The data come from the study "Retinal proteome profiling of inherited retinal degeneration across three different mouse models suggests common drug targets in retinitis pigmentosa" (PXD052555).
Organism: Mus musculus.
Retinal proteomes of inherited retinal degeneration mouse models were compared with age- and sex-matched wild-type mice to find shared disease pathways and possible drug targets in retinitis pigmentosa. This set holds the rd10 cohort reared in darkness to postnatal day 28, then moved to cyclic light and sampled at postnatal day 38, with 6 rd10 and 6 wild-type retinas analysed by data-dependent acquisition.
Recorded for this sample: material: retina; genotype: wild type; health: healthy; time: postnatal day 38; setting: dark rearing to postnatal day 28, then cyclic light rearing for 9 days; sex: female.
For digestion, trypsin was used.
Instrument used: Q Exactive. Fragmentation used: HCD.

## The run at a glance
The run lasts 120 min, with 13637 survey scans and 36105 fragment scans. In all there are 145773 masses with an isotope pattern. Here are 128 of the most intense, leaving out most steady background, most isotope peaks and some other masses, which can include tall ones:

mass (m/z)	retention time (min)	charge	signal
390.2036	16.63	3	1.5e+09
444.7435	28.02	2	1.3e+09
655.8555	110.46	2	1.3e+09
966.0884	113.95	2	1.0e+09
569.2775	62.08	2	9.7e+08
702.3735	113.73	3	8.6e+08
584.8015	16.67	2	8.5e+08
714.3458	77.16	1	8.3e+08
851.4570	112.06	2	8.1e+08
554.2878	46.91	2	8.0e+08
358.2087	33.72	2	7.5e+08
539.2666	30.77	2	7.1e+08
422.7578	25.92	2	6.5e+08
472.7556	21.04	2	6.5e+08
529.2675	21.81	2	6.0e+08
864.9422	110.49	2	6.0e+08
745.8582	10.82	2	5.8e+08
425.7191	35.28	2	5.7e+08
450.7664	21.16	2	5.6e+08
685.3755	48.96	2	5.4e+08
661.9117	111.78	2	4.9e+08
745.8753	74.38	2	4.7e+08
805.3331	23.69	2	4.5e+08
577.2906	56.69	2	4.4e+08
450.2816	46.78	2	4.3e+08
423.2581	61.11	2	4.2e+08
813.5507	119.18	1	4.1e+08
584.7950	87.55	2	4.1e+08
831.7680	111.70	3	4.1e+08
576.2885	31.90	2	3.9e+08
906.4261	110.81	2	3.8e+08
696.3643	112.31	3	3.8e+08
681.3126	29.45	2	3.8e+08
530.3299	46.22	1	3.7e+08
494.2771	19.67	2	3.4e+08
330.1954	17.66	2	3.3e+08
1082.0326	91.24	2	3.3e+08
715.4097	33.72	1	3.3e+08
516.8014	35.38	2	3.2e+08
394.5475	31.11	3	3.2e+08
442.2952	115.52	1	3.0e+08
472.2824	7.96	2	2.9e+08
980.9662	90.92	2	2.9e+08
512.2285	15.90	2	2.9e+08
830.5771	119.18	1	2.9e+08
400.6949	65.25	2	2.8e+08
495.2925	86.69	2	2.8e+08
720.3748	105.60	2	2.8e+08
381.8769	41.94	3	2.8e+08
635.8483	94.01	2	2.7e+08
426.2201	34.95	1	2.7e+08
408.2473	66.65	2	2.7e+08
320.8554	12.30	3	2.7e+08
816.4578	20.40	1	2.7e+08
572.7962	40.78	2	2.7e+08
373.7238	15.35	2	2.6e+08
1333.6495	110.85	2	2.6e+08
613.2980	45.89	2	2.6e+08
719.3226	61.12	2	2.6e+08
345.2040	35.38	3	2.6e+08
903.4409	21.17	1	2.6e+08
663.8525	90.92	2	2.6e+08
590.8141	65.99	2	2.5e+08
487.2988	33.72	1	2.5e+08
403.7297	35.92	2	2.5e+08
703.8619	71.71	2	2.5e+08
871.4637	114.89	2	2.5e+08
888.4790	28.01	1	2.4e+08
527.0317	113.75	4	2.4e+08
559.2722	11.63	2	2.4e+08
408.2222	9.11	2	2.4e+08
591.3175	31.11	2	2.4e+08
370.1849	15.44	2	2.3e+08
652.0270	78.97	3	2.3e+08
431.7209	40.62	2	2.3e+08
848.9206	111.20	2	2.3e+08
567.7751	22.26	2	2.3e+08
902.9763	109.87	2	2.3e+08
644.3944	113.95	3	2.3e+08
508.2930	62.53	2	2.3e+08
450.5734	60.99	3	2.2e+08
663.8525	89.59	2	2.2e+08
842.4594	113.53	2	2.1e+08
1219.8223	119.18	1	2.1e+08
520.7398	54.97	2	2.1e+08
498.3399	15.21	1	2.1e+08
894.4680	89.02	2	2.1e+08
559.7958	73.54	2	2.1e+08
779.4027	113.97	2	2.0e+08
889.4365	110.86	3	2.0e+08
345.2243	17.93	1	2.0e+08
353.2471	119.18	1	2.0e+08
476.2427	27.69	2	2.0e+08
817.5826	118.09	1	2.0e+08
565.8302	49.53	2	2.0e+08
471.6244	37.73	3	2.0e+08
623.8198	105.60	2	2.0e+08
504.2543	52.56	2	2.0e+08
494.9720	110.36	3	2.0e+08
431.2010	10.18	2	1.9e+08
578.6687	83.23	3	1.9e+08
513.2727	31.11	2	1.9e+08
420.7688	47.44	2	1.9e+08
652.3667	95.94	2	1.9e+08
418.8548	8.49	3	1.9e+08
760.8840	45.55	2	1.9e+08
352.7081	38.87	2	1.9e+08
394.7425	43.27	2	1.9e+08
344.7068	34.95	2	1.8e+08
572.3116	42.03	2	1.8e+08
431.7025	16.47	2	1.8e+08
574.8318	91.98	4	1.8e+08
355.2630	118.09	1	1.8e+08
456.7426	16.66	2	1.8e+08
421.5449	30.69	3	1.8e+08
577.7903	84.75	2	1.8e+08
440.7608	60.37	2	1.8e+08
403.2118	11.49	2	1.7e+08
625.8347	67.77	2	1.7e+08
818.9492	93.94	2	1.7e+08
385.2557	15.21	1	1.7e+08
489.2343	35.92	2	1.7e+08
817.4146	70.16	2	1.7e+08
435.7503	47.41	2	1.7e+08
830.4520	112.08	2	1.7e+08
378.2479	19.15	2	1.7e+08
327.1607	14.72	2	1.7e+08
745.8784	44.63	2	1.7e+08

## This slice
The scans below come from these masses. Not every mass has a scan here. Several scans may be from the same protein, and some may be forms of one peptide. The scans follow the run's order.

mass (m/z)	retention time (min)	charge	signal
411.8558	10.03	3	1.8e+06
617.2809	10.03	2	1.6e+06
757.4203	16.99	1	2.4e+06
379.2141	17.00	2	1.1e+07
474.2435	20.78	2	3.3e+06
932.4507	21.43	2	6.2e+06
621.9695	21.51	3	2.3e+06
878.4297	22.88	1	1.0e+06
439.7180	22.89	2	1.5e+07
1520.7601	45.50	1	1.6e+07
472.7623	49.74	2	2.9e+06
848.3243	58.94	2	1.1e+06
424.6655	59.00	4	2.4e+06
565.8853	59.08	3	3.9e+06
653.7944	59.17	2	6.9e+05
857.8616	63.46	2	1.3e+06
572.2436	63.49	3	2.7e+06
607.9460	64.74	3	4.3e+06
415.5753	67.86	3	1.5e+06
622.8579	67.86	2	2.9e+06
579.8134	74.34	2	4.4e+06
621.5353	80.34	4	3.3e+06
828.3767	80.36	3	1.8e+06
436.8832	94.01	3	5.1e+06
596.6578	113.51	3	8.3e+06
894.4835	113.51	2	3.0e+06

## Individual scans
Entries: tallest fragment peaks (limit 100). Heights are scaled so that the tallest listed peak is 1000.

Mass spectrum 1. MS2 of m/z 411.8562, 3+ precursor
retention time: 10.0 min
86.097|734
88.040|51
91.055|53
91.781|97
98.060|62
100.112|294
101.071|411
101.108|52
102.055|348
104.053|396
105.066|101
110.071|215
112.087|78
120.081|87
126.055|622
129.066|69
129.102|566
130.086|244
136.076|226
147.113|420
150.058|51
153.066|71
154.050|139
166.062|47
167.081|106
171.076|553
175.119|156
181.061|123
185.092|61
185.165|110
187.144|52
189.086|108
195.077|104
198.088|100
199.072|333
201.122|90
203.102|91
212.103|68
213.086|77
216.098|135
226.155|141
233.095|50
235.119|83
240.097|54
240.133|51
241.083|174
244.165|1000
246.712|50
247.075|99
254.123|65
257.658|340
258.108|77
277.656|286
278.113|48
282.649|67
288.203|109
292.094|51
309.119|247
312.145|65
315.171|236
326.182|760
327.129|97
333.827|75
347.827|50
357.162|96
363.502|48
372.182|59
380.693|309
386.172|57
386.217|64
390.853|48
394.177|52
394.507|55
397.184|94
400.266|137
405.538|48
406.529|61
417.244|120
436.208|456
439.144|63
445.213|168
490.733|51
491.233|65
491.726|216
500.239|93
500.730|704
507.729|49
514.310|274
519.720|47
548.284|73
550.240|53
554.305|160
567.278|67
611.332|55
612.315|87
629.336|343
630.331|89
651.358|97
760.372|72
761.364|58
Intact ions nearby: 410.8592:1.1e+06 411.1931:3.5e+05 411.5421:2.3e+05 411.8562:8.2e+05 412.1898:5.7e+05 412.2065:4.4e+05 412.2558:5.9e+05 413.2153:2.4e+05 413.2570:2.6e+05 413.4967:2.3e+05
Top hit: ESQEMDNRPK (confidence 0.99)
From: Adaptin ear-binding coat-associated protein 1 (Necap1, Q9CR95)
Ion assignments:
244.165 → y2+
500.730 → y8-NH3++
129.102 → y1-H2O+
436.208 → y7-H2O++
147.113 → y1+
101.071 → imm Q
104.053 → imm M
102.055 → a1+
629.336 → y5+
257.658 → y4++
199.072 → b2-H2O+
380.693 → y6++
514.310 → y4+
130.086 → y1-NH3+
315.171 → y5++
445.213 → y7++
226.155 → y2-H2O+
400.266 → y3+
189.086 → a2+
327.129 → b3-H2O+
500.239 → y8-H2O++
612.315 → y5-NH3+
112.087 → imm R-NH3
760.372 → y6+
372.182 → y6-NH3++
101.108 → imm K
88.040 → imm D

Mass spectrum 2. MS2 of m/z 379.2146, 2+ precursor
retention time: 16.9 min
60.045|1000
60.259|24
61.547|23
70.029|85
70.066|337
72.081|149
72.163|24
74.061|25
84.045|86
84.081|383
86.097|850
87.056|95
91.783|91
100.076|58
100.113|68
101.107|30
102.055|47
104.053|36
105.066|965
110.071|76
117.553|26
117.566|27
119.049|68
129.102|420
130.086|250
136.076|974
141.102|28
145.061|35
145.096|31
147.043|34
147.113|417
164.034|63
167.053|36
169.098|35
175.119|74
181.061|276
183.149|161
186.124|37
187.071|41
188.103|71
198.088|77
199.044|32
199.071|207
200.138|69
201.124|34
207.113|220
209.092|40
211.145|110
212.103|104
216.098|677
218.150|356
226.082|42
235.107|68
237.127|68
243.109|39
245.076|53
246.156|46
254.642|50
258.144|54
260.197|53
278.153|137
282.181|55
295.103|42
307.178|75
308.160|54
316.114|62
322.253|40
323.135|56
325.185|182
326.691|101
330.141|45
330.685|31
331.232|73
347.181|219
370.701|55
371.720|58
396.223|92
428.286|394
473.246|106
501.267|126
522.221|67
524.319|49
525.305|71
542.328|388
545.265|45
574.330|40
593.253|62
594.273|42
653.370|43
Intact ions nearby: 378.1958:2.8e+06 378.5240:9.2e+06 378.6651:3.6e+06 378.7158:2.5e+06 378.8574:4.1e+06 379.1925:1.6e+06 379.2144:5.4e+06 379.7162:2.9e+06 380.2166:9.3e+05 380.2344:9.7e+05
Top hit: SQNPLAK (confidence 0.98)
From: Rod cGMP-specific 3',5'-cyclic phosphodiesterase subunit alpha (Pde6a, P27664) (or a close relative)
Ion assignments:
60.045 → a1+
86.097 → imm L/I
216.098 → b2+
129.102 → y1-H2O+
147.113 → y1+
428.286 → y4+
542.328 → y5+
84.081 → imm K-NH3
218.150 → y2+
70.066 → imm P
130.086 → y1-NH3+
199.071 → b2-NH3+
325.185 → int(NPL)
183.149 → int(PL-CO)
211.145 → int(PL)
212.103 → int(NP)
87.056 → imm N
396.223 → int(NPLA)
84.045 → imm Q-NH3
198.088 → b2-H2O+
331.232 → y3+
188.103 → a2+
525.305 → y5-NH3+
200.138 → y2-H2O+
282.181 → int(PLA)
370.701 → parent-NH3++
330.141 → b3+
243.109 → int(QN)
201.124 → y2-NH3+
101.107 → imm K

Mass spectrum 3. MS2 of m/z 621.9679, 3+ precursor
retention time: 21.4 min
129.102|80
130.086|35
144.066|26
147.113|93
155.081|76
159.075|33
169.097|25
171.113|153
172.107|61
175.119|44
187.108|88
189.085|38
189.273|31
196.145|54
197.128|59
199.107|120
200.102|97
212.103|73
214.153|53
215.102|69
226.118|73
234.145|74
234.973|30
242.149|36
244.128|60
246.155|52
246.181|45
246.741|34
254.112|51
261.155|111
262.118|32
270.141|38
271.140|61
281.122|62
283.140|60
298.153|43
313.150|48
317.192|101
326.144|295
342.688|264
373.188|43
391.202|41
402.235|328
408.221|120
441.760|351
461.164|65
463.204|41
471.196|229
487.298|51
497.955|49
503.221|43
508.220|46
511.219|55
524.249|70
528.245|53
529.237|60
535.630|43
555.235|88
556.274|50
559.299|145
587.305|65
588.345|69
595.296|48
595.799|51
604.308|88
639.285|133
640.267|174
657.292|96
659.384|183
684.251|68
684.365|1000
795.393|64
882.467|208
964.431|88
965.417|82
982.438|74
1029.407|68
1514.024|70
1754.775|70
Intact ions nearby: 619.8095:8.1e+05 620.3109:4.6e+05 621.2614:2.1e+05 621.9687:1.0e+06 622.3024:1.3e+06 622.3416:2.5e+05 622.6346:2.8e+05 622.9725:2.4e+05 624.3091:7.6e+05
Top hit: QAASGNQPGGNPTPGGAPASK (confidence 0.99)
From: a variant or close relative of Rod cGMP-specific 3',5'-cyclic phosphodiesterase subunit alpha (Pde6a, P27664)
Ion assignments:
684.365 → y8+
402.235 → y4+
326.144 → int(PGGN)
342.688 → y8++
882.467 → y10+
640.267 → b7-NH3+
171.113 → int(PT-CO)
639.285 → b7-H2O+
199.107 → int(PT)
200.102 → b2+
657.292 → b7+
147.113 → y1+
964.431 → b11-H2O+
604.308 → y14++
965.417 → b11-NH3+
129.102 → y1-H2O+
155.081 → int(PG)
234.145 → y2+
982.438 → b11+
226.118 → int(QP)
212.103 → int(NP)
524.249 → int(PGGNPT)
172.107 → a2+
271.140 → b3+
283.140 → int(QPG)
529.237 → b6+
511.219 → b6-H2O+
595.799 → y14-NH3++
254.112 → b3-NH3+
313.150 → int(NPT)
595.296 → y14-H2O++
130.086 → y1-NH3+
159.075 → int(AS)
169.097 → int(AP)

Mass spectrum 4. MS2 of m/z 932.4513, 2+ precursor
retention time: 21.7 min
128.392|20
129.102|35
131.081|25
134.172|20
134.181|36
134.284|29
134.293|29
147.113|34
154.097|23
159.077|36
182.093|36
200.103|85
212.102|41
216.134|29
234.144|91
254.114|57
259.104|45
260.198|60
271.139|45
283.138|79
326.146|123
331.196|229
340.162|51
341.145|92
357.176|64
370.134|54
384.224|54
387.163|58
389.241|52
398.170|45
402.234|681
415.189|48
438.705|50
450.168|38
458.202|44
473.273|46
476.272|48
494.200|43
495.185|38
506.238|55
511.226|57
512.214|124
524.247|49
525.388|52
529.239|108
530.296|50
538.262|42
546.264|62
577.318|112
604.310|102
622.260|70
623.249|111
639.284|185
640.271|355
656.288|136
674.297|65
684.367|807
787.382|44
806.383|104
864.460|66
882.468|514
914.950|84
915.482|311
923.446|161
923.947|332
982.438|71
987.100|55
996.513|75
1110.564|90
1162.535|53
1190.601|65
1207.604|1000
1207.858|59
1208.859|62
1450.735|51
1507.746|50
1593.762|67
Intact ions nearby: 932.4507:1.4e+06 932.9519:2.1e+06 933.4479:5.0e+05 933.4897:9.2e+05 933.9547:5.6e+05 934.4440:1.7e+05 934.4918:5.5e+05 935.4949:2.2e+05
The same neutral mass as scan 3, in a different charge state and at about the same time. Shared peaks include scan 3's b6+, b11+, y1+, y2+, y4+, y8+, y10+ and y14++.
Top hit: QAASGNQPGGNPTPGGAPASK (confidence 0.99)
From: a variant or close relative of Rod cGMP-specific 3',5'-cyclic phosphodiesterase subunit alpha (Pde6a, P27664)
Ion assignments:
1207.604 → y14+
684.367 → y8+
402.234 → y4+
882.468 → y10+
640.271 → b7-NH3+
923.947 → parent-NH3++
639.284 → b7-H2O+
923.446 → parent-H2O++
512.214 → b6-NH3+
326.146 → int(PGGN)
529.239 → b6+
604.310 → y14++
341.145 → b4-NH3+
234.144 → y2+
1110.564 → y13+
200.103 → b2+
283.138 → int(QPG)
996.513 → y11+
982.438 → b11+
1593.762 → y18+
864.460 → y10-H2O+
387.163 → int(SGNQ)
511.226 → b6-H2O+
254.114 → b3-NH3+
384.224 → y4-H2O+
1162.535 → b13-H2O+
340.162 → b4-H2O+
530.296 → y6+
524.247 → int(PGGNPT)
415.189 → b5+
473.273 → y5+
259.104 → int(SGN)
271.139 → b3+
398.170 → b5-NH3+
212.102 → int(NP)
182.093 → b2-H2O+
159.077 → int(AS)
129.102 → y1-H2O+
147.113 → y1+
216.134 → y2-H2O+
131.081 → int(AS-CO)

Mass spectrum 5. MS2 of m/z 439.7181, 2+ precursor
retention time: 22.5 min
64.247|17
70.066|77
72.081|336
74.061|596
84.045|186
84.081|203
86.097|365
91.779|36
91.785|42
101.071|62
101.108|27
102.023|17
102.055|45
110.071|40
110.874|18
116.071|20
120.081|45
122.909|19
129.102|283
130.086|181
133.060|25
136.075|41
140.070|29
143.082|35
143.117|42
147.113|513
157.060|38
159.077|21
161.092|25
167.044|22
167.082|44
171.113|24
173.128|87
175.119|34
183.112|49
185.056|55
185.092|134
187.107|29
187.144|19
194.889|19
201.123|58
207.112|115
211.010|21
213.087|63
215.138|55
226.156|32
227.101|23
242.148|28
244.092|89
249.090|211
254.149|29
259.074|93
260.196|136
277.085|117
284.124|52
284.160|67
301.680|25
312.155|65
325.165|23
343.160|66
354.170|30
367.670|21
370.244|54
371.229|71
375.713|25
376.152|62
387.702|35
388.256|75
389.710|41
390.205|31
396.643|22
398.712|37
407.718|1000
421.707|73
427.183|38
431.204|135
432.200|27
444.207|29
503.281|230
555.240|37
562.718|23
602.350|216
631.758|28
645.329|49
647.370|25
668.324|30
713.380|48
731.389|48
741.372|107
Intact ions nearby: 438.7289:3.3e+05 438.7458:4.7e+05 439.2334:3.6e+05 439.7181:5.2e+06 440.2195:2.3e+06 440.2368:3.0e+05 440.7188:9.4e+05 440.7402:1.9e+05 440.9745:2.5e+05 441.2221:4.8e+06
Top hit: M(ox)EVDQLK (confidence 0.99)
From: Guanine nucleotide-binding protein G(T) subunit gamma-T1 (Gngt1, Q61012)
Ion assignments:
407.718 → parent-CH4SO++
147.113 → y1+
86.097 → imm L/I
72.081 → imm V
129.102 → y1-H2O+
503.281 → y4+
602.350 → y5+
249.090 → a2+
84.081 → imm K-NH3
84.045 → imm E-H2O
130.086 → y1-NH3+
260.196 → y2+
431.204 → parent-NH3++
277.085 → b2+
259.074 → b2-H2O+
388.256 → y3+
371.229 → y3-NH3+
343.160 → int(VDQ)
312.155 → b3-CH4SO+
213.087 → b2-CH4SO+
376.152 → b3+
101.071 → imm Q
370.244 → y3-H2O+
731.389 → y6+
713.380 → y6-H2O+
102.055 → imm E
427.183 → b4-CH4SO+
555.240 → b5-CH4SO+
668.324 → b6-CH4SO+
101.108 → imm K
301.680 → y5++

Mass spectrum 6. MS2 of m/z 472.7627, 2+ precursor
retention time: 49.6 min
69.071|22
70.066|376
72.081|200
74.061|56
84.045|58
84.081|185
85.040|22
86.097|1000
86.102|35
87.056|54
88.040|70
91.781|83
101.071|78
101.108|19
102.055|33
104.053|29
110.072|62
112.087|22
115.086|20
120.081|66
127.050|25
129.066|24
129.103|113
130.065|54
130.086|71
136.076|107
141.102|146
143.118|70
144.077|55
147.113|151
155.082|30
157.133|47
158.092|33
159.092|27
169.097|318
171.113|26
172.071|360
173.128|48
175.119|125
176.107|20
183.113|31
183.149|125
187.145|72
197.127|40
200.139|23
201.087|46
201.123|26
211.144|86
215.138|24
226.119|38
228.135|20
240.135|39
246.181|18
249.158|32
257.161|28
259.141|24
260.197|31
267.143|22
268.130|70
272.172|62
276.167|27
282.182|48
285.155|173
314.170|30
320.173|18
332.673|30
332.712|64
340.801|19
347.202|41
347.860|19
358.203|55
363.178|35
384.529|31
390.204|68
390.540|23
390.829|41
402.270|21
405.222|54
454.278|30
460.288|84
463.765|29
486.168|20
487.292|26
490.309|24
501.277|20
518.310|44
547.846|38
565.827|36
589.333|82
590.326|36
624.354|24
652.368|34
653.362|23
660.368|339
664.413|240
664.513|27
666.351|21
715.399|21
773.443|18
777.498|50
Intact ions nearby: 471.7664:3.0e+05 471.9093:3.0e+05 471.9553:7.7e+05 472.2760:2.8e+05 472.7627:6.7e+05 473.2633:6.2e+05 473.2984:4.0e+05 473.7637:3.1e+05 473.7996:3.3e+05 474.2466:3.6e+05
Top hit: NGIAELATR (confidence 0.99)
From: Rod cGMP-specific 3',5'-cyclic phosphodiesterase subunit alpha (Pde6a, P27664) (or a close relative)
Ion assignments:
86.097 → imm L/I
172.071 → b2+
660.368 → y6+
285.155 → b3+
175.119 → y1+
460.288 → y4+
589.333 → y5+
268.130 → b3-NH3+
84.045 → imm E-H2O
74.061 → imm T
144.077 → a2+
87.056 → a1+
347.202 → y3+
102.055 → imm E
158.092 → y1-NH3+
314.170 → int(IAE)
257.161 → a3+
276.167 → y2+
259.141 → y2-NH3+
112.087 → imm R-NH3
267.143 → b3-H2O+
773.443 → y7+

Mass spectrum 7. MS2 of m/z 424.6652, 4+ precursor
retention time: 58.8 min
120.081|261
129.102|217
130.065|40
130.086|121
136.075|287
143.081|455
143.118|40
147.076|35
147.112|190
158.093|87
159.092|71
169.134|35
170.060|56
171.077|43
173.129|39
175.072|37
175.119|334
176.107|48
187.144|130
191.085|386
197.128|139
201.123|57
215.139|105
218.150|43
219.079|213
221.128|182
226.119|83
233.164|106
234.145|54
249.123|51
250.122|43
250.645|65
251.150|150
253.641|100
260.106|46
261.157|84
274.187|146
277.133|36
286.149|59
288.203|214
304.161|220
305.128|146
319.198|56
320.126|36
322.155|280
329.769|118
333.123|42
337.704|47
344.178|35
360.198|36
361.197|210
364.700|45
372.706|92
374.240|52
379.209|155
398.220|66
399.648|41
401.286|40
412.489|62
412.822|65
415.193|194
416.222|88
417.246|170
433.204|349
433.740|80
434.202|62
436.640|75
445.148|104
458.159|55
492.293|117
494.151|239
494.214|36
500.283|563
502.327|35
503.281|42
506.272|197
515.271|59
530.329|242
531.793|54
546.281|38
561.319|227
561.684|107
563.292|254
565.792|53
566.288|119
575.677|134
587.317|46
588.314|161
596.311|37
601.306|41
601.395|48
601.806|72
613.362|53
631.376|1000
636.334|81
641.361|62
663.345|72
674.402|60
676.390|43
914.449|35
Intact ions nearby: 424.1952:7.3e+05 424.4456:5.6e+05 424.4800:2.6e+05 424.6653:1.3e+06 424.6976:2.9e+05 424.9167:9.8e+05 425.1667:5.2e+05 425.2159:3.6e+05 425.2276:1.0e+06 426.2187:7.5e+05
Top hit: C(cam)C(cam)EEVRDYIEER + a calcium ion in place of two protons (+37.947 Da) (site open) (confidence 0.90)
From: Guanine nucleotide-binding protein G(T) subunit gamma-T1 (Gngt1, Q61012)
Ion assignments:
433.204 → y3+
175.119 → y1+
136.075 → imm Y
494.151 → b7++
304.161 → y2+
415.193 → y3-H2O+
575.677 → b8++
158.093 → y1-NH3+
436.640 → b6++
286.149 → y2-H2O+
546.281 → y4+

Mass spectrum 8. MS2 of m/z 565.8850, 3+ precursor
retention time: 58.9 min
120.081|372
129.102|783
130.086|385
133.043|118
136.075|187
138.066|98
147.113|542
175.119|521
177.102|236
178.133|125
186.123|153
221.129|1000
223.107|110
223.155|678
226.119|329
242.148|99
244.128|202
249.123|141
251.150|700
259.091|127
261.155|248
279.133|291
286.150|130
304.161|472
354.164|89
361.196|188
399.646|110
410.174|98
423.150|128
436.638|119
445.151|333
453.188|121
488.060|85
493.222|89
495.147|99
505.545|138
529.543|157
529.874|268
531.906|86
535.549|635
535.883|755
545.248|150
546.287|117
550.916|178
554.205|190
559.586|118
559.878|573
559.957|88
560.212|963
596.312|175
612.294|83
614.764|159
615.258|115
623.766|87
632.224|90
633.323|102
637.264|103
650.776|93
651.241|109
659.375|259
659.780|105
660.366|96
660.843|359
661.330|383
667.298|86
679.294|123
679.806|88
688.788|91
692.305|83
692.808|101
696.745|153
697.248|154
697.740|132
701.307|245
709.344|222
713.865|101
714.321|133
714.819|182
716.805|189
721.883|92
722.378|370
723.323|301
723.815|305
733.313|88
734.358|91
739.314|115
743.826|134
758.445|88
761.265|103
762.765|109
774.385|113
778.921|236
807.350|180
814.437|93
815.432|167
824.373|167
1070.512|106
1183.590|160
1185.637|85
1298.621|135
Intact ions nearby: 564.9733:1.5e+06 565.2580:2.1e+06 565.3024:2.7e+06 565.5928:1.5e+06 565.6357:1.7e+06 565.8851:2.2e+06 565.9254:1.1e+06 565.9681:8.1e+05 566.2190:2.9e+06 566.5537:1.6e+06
Same neutral mass as scan 7, in a different charge state and at about the same time. Shared peaks include scan 7's b6++, y1+, y2+ and y4+.
Top hit: C(cam)C(cam)EEVRDYIEER, carrying a calcium ion in place of two protons (+37.947 Da) at an undetermined site (confidence 0.65)
From: Guanine nucleotide-binding protein G(T) subunit gamma-T1 (Gngt1, Q61012), if the peptide is right
Ion assignments:
560.212 → parent-NH3+++
559.878 → parent-H2O+++
175.119 → y1+
304.161 → y2+
709.344 → y5+
136.075 → imm Y
807.350 → y6-NH3+
824.373 → y6+
697.248 → b10++ 13C
696.745 → b10++
286.150 → y2-H2O+
679.294 → y10-H2O++
436.638 → b6++
133.043 → a1+
546.287 → y4+
761.265 → b11++
632.224 → b9++
488.060 → b3+

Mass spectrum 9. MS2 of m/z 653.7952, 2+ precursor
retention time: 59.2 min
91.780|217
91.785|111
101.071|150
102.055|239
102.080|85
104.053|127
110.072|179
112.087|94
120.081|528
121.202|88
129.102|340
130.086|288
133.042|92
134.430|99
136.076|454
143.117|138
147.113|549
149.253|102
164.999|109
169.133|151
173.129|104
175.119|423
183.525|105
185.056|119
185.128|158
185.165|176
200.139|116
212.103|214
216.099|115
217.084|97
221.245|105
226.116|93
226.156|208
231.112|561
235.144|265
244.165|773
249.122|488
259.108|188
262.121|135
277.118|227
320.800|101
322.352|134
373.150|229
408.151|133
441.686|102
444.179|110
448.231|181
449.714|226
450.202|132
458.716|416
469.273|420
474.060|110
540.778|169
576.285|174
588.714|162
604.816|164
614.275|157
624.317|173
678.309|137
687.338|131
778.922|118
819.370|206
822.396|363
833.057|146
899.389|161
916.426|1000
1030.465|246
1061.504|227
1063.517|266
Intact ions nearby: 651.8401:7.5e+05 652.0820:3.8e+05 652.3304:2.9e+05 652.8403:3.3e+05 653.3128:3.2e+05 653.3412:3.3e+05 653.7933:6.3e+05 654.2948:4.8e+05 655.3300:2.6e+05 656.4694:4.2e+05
Top hit: EFNPNEQSWR (confidence 0.99)
From: DnaJ homolog subfamily A member 4 (Dnaja4, Q9JMC3)
Ion assignments:
916.426 → y7+
120.081 → imm F
249.122 → a2+
175.119 → y1+
458.716 → y7++
1030.465 → y8+
102.055 → a1+
373.150 → b3-H2O+
277.118 → b2+
449.714 → y7-H2O++
819.370 → y6+
259.108 → b2-H2O+
448.231 → y3+
576.285 → y4+
899.389 → y7-NH3+
101.071 → imm Q
450.202 → y7-NH3++
112.087 → imm R-NH3

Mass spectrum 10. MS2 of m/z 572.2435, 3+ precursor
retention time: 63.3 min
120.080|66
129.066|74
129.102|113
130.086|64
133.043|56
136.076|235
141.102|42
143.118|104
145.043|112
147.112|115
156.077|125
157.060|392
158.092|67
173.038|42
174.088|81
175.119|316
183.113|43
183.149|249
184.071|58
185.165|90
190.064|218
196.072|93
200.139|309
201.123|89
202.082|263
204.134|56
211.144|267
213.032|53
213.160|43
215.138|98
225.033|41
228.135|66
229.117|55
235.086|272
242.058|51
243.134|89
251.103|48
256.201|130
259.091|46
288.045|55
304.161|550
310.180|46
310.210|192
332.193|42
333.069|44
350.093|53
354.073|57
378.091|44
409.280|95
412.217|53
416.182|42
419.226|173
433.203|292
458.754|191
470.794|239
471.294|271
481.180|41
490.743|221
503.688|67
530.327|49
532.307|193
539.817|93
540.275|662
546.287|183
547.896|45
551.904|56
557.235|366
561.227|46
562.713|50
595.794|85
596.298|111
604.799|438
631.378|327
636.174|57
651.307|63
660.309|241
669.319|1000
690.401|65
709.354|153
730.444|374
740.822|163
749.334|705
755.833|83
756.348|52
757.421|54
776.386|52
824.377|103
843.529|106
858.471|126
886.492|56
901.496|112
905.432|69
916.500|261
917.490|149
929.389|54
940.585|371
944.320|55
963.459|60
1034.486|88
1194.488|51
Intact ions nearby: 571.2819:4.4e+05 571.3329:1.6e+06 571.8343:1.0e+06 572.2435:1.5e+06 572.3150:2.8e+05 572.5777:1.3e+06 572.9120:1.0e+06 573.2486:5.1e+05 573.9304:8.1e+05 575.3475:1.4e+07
Compared with scan 7, this peptide measures about 19.08 Da heavier. The peaks in common include that scan's y1+, y2+, y3+ and y4+. Shifted by that mass, divided by the ion's charge: that scan's b7++ to 503.688.
Top hit: (cam)-C(cam)C(cam)EEVRDYIEER (confidence 0.90)
From: Guanine nucleotide-binding protein G(T) subunit gamma-T1 (Gngt1, Q61012)
Ion assignments:
669.319 → y10++
749.334 → y11++
540.275 → y8++
304.161 → y2+
604.799 → y9++
175.119 → y1+
433.203 → y3+
660.309 → y10-H2O++
136.076 → imm Y
490.743 → y7++
190.064 → a1+
546.287 → y4+
740.822 → y11-NH3++
709.354 → y5+
596.298 → y9-H2O++ 13C
824.377 → y6+
595.794 → y9-H2O++
158.092 → y1-NH3+
503.688 → b7++
963.459 → y7-NH3+
636.174 → b4+
133.043 → imm C(cam)
350.093 → a2+
378.091 → b2+

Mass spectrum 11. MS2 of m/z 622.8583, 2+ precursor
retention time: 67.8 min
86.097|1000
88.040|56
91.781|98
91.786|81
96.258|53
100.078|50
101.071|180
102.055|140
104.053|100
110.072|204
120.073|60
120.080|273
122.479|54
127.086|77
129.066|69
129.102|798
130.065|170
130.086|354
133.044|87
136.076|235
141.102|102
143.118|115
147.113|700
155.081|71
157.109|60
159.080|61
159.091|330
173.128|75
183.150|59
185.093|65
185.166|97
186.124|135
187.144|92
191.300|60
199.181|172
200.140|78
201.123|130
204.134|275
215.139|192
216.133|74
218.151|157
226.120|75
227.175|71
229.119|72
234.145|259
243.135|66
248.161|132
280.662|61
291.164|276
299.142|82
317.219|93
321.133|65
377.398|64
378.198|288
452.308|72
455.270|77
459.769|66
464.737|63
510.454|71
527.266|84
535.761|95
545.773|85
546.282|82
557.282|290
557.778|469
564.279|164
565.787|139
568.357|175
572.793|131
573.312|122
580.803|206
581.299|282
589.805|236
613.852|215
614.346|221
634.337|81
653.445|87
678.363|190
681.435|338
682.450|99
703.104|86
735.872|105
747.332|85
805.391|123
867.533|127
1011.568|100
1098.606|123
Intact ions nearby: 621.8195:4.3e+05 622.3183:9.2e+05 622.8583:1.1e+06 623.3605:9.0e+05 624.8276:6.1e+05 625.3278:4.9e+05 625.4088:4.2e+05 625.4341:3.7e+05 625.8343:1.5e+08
Top hit: RGQILLWSGSK (confidence 0.99)
From: Rod cGMP-specific 3',5'-cyclic phosphodiesterase subunit alpha (Pde6a, P27664)
Ion assignments:
86.097 → imm L/I
129.102 → y1-H2O+
147.113 → y1+
130.086 → y1-NH3+
681.435 → b6+
159.091 → imm W
378.198 → y4+
291.164 → y3+
234.145 → y2+
614.346 → parent-NH3++
613.852 → parent-H2O++
101.071 → imm Q
568.357 → b5+
564.279 → y5+
867.533 → b7+
1098.606 → b10+
1011.568 → b9+
653.445 → a6+
455.270 → b4+
216.133 → y2-H2O+

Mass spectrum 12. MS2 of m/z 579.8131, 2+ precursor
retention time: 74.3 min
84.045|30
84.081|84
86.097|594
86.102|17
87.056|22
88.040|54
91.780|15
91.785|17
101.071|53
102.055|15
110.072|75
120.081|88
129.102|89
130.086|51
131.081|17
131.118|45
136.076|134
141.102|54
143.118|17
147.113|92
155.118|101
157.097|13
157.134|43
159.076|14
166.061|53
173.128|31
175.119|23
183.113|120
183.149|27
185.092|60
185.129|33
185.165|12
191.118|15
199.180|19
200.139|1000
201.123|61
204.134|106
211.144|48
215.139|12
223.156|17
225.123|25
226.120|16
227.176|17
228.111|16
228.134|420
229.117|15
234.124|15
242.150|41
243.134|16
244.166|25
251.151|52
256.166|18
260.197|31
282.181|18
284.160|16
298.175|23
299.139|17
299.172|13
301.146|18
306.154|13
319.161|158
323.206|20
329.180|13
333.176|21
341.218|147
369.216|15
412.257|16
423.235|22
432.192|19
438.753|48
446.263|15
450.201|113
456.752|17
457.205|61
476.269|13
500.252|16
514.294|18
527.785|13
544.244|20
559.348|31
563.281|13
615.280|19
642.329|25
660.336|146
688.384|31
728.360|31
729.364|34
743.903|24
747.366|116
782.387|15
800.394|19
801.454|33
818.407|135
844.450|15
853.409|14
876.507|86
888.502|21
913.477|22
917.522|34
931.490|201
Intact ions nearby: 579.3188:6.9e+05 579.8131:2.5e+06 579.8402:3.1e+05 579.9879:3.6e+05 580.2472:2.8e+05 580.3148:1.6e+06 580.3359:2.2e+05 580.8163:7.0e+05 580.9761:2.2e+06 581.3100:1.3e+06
Top hit: NILASPIMN(deam)GK (confidence 0.99)
From: Rod cGMP-specific 3',5'-cyclic phosphodiesterase subunit alpha (Pde6a, P27664)
Ion assignments:
200.139 → a2+
86.097 → imm L/I
228.134 → b2+
931.490 → y9+
319.161 → y3+
341.218 → b3+
660.336 → y6+
818.407 → y8+
747.366 → y7+
450.201 → y4+
204.134 → y2+
147.113 → y1+
129.102 → y1-H2O+
84.081 → imm K-NH3
185.092 → int(SP)
130.086 → y1-NH3+
211.144 → int(PI)
157.134 → int(LA-CO)
729.364 → y7-H2O+
185.129 → int(LA)
183.149 → int(PI-CO)
298.175 → int(SPI)
913.477 → y9-H2O+
87.056 → a1+
323.206 → b3-H2O+
432.192 → y4-H2O+
199.180 → int(IL-CO)
800.394 → y8-H2O+
131.081 → int(AS-CO)
227.176 → int(IL)
412.257 → b4+
159.076 → int(AS)
157.097 → int(SP-CO)
563.281 → y5+

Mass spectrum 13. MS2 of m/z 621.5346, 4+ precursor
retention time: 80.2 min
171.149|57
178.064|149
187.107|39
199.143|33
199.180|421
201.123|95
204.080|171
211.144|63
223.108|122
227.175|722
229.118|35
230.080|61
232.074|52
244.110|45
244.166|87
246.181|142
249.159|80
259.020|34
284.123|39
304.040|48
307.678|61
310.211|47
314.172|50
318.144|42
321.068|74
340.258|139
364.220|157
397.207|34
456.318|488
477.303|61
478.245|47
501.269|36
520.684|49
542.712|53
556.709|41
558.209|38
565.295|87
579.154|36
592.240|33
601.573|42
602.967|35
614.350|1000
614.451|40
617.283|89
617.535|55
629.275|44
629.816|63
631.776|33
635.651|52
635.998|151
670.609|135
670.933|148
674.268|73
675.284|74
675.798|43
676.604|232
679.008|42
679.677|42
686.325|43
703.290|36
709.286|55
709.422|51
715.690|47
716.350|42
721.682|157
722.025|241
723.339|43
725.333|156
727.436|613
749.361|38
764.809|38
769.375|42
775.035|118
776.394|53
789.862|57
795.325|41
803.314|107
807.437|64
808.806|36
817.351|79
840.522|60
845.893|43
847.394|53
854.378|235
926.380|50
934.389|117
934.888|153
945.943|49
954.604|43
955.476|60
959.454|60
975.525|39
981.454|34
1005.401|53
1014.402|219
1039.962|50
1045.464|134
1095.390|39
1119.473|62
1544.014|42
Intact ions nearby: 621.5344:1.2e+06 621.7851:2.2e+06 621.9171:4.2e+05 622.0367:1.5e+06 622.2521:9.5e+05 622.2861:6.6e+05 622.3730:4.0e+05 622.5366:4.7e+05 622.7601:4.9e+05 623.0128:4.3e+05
Top hit: C(cam)C(cam)EEVRDYIEERSGEDPLVK (confidence 0.90)
From: Guanine nucleotide-binding protein G(T) subunit gamma-T1 (Gngt1, Q61012)
Ion assignments:
456.318 → y4+
676.604 → b16+++
1014.402 → b16++
721.682 → y18+++
246.181 → y2+
775.035 → y19+++
617.283 → parent-NH3++++
565.295 → y10++
321.068 → b2+
629.816 → y11++
1119.473 → b18++
617.535 → parent-NH3++++ 13C
1005.401 → b16-H2O++
556.709 → b8++
1095.390 → b8-NH3+
579.154 → b4+

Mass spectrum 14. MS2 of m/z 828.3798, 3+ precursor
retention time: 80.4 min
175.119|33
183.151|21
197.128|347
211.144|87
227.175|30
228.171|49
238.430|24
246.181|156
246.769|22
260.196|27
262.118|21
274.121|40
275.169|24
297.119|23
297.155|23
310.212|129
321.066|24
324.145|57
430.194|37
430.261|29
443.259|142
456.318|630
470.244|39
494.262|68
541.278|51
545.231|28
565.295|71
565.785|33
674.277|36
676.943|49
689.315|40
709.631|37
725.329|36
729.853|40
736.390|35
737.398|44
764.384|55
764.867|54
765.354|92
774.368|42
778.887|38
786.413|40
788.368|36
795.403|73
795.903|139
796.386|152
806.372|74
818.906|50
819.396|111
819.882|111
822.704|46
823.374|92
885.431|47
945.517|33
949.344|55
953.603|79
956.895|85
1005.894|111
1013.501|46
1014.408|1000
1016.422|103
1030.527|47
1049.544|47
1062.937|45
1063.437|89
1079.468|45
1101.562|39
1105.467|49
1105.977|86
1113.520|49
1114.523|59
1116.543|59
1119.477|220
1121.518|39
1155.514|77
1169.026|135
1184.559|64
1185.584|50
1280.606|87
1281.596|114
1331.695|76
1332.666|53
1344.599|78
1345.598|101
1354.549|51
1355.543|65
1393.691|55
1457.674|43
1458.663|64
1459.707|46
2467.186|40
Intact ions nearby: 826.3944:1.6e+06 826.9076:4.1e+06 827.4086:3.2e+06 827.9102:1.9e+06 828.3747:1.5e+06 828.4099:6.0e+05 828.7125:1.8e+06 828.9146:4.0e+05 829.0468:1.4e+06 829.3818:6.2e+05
The same neutral mass as scan 13, in a different charge state and at about the same time. The peaks in common include scan 13's b2+, b16++, b18++, y2+, y4+ and y10++.
Top hit: C(cam)C(cam)EEVRDYIEERSGEDPLVK (confidence 0.90)
From: Guanine nucleotide-binding protein G(T) subunit gamma-T1 (Gngt1, Q61012)
Ion assignments:
1014.408 → b16++
456.318 → y4+
1119.477 → b18++
246.181 → y2+
1169.026 → b19++
310.212 → int(PLV)
1005.894 → b16-NH3++
1063.437 → b17++ 13C
956.895 → b15++
565.295 → y10++
1355.543 → b10+ 13C
949.344 → b7+
1354.549 → b10+
228.171 → y2-H2O+
822.704 → parent-NH3+++
1062.937 → b17++
321.066 → b2+

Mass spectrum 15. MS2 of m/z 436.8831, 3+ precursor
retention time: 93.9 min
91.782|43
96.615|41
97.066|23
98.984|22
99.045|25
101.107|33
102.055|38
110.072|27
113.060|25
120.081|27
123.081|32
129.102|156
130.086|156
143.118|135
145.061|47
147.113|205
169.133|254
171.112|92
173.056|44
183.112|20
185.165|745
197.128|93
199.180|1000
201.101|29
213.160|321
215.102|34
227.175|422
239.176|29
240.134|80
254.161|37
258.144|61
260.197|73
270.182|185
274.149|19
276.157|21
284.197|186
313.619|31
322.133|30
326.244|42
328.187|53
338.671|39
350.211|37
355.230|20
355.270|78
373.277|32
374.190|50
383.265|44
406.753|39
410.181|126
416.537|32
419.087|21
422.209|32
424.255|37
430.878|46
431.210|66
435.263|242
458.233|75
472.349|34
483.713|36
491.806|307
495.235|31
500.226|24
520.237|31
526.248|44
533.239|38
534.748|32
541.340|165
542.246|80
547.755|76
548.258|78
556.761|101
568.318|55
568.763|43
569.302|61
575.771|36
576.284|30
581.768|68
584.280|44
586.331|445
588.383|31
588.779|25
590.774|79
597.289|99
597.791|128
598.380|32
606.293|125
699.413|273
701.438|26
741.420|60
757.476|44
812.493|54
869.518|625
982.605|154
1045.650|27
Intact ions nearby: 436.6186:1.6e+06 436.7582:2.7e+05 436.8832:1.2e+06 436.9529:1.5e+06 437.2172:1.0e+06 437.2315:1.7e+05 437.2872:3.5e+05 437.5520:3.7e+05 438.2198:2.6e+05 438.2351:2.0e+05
Top hit: PVINIEDLTEK and a calcium ion in place of two protons (+37.947 Da), position not fixed by the fragments (confidence 0.75)
From: Guanine nucleotide-binding protein G(T) subunit gamma-T1 (Gngt1, Q61012), if the peptide is right
Ion assignments:
169.133 → a2+
147.113 → y1+
130.086 → y1-NH3+
129.102 → y1-H2O+
597.791 → y10-H2O++ 13C
606.293 → y10++
556.761 → y9++
597.289 → y10-H2O++
197.128 → b2+
548.258 → y9-H2O++ 13C
547.755 → y9-H2O++
431.210 → parent-NH3+++
258.144 → y2-H2O+
430.878 → parent-H2O+++
102.055 → imm E
424.255 → b4+
101.107 → imm K
313.619 → y5-NH3++
322.133 → y5++
276.157 → y2+

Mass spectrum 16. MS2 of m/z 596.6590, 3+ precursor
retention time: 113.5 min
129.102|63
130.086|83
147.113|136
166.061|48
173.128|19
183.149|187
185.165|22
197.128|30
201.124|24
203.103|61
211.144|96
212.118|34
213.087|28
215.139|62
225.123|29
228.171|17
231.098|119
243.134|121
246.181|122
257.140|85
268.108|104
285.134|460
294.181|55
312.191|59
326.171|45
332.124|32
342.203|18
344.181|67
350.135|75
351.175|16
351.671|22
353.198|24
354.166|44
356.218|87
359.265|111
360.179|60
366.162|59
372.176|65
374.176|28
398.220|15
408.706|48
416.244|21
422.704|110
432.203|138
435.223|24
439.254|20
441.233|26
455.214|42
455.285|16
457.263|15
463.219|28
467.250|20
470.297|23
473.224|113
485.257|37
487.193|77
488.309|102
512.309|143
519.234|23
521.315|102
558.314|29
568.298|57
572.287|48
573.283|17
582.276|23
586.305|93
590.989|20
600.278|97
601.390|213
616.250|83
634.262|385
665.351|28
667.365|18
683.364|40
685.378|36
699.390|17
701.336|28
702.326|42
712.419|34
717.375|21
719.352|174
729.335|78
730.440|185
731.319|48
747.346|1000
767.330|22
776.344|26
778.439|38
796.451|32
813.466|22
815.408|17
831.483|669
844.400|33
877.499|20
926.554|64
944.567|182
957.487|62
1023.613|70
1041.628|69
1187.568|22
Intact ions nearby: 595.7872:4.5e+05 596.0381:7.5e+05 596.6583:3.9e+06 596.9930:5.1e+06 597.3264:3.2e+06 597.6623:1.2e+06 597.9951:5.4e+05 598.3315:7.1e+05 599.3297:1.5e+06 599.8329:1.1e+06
Top hit: FHFSDLPLTELELVK (confidence 0.99)
From: Rod cGMP-specific 3',5'-cyclic phosphodiesterase subunit alpha (Pde6a, P27664)
Ion assignments:
747.346 → b6+
831.483 → y7+
285.134 → b2+
634.262 → b5+
601.390 → y5+
183.149 → int(LP-CO)
730.440 → y6+
944.567 → y8+
719.352 → a6+
512.309 → y9-H2O++
432.203 → b3+
147.113 → y1+
246.181 → y2+
243.134 → int(EL)
231.098 → int(TE)
473.224 → int(TELE)
359.265 → y3+
422.704 → b7++
521.315 → y9++
488.309 → y4+
211.144 → int(LP)
356.218 → int(LEL)
257.140 → a2+
130.086 → y1-NH3+
616.250 → b5-H2O+
729.335 → b6-H2O+
487.193 → int(HFSD)
350.135 → int(FSD)
1023.613 → y9-H2O+
1041.628 → y9+
344.181 → int(LTE)
372.176 → int(ELE)
926.554 → y8-H2O+
129.102 → y1-H2O+
215.139 → int(LT)
957.487 → b8+
203.103 → int(TE-CO)
312.191 → int(PLT)
294.181 → int(PLT-H2O)
326.171 → int(DLP)
354.166 → int(ELE-H2O)
683.364 → int(PLTELE)
485.257 → int(ELEL)
712.419 → y6-H2O+
844.400 → b7+
332.124 → int(FSD-H2O)
197.128 → int(LT-H2O)
225.123 → int(EL-H2O)
374.176 → b6++
213.087 → int(TE-H2O)
463.219 → int(FSDL)
441.233 → int(PLTE)
470.297 → y4-H2O+
519.234 → b4+
1187.568 → b10+
813.466 → y7-H2O+
416.244 → y7++
439.254 → int(DLPL)
342.203 → int(ELV)
228.171 → y2-H2O+
455.285 → int(LELV)
457.263 → int(LTEL)

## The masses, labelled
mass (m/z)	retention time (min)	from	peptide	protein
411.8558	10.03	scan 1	ESQEMDNRPK	Necap1
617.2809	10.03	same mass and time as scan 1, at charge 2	ESQEMDNRPK	Necap1
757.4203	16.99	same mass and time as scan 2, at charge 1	SQNPLAK	Pde6a (or a close relative)
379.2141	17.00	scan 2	SQNPLAK	Pde6a (or a close relative)
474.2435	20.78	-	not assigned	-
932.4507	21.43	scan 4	QAASGNQPGGNPTPGGAPASK	a variant or close relative of Pde6a
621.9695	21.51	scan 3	QAASGNQPGGNPTPGGAPASK	a variant or close relative of Pde6a
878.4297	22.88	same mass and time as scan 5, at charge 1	M(ox)EVDQLK	Gngt1
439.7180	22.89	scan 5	M(ox)EVDQLK	Gngt1
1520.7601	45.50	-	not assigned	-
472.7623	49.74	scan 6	NGIAELATR	Pde6a (or a close relative)
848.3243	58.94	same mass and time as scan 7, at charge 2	C(cam)C(cam)EEVRDYIEER + a calcium ion in place of two protons (+37.947 Da) (site open)	Gngt1
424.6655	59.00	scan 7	C(cam)C(cam)EEVRDYIEER with a calcium ion in place of two protons (+37.947 Da) (unlocalised)	Gngt1
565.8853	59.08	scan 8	C(cam)C(cam)EEVRDYIEER with a calcium ion in place of two protons (+37.947 Da) (unlocalised) (uncertain)	Gngt1, if the peptide is right
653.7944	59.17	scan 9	EFNPNEQSWR	Dnaja4
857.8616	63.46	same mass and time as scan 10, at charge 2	(cam)-C(cam)C(cam)EEVRDYIEER	Gngt1
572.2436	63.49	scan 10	(cam)-C(cam)C(cam)EEVRDYIEER	Gngt1
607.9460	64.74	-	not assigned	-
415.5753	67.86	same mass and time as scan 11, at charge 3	RGQILLWSGSK	Pde6a
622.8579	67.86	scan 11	RGQILLWSGSK	Pde6a
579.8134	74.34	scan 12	NILASPIMN(deam)GK	Pde6a
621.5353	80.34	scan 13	C(cam)C(cam)EEVRDYIEERSGEDPLVK	Gngt1
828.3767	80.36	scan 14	C(cam)C(cam)EEVRDYIEERSGEDPLVK	Gngt1
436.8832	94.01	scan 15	PVINIEDLTEK, carrying a calcium ion in place of two protons (+37.947 Da) at an undetermined site (uncertain)	Gngt1, if the peptide is right
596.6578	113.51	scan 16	FHFSDLPLTELELVK	Pde6a
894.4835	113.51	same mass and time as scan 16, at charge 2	FHFSDLPLTELELVK	Pde6a

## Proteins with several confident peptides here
- Scans 2, 3, 4, 6, 11, 12 and 16: 6 peptides of Rod cGMP-specific 3',5'-cyclic phosphodiesterase subunit alpha (Pde6a, P27664) or of its close relatives.
- Scans 5, 7, 10, 13 and 14: 3 peptides of Guanine nucleotide-binding protein G(T) subunit gamma-T1 (Gngt1, Q61012). These scans cover residues 17-23 and 36-55 of its 74 residues. Scans 8 and 15 may belong here too.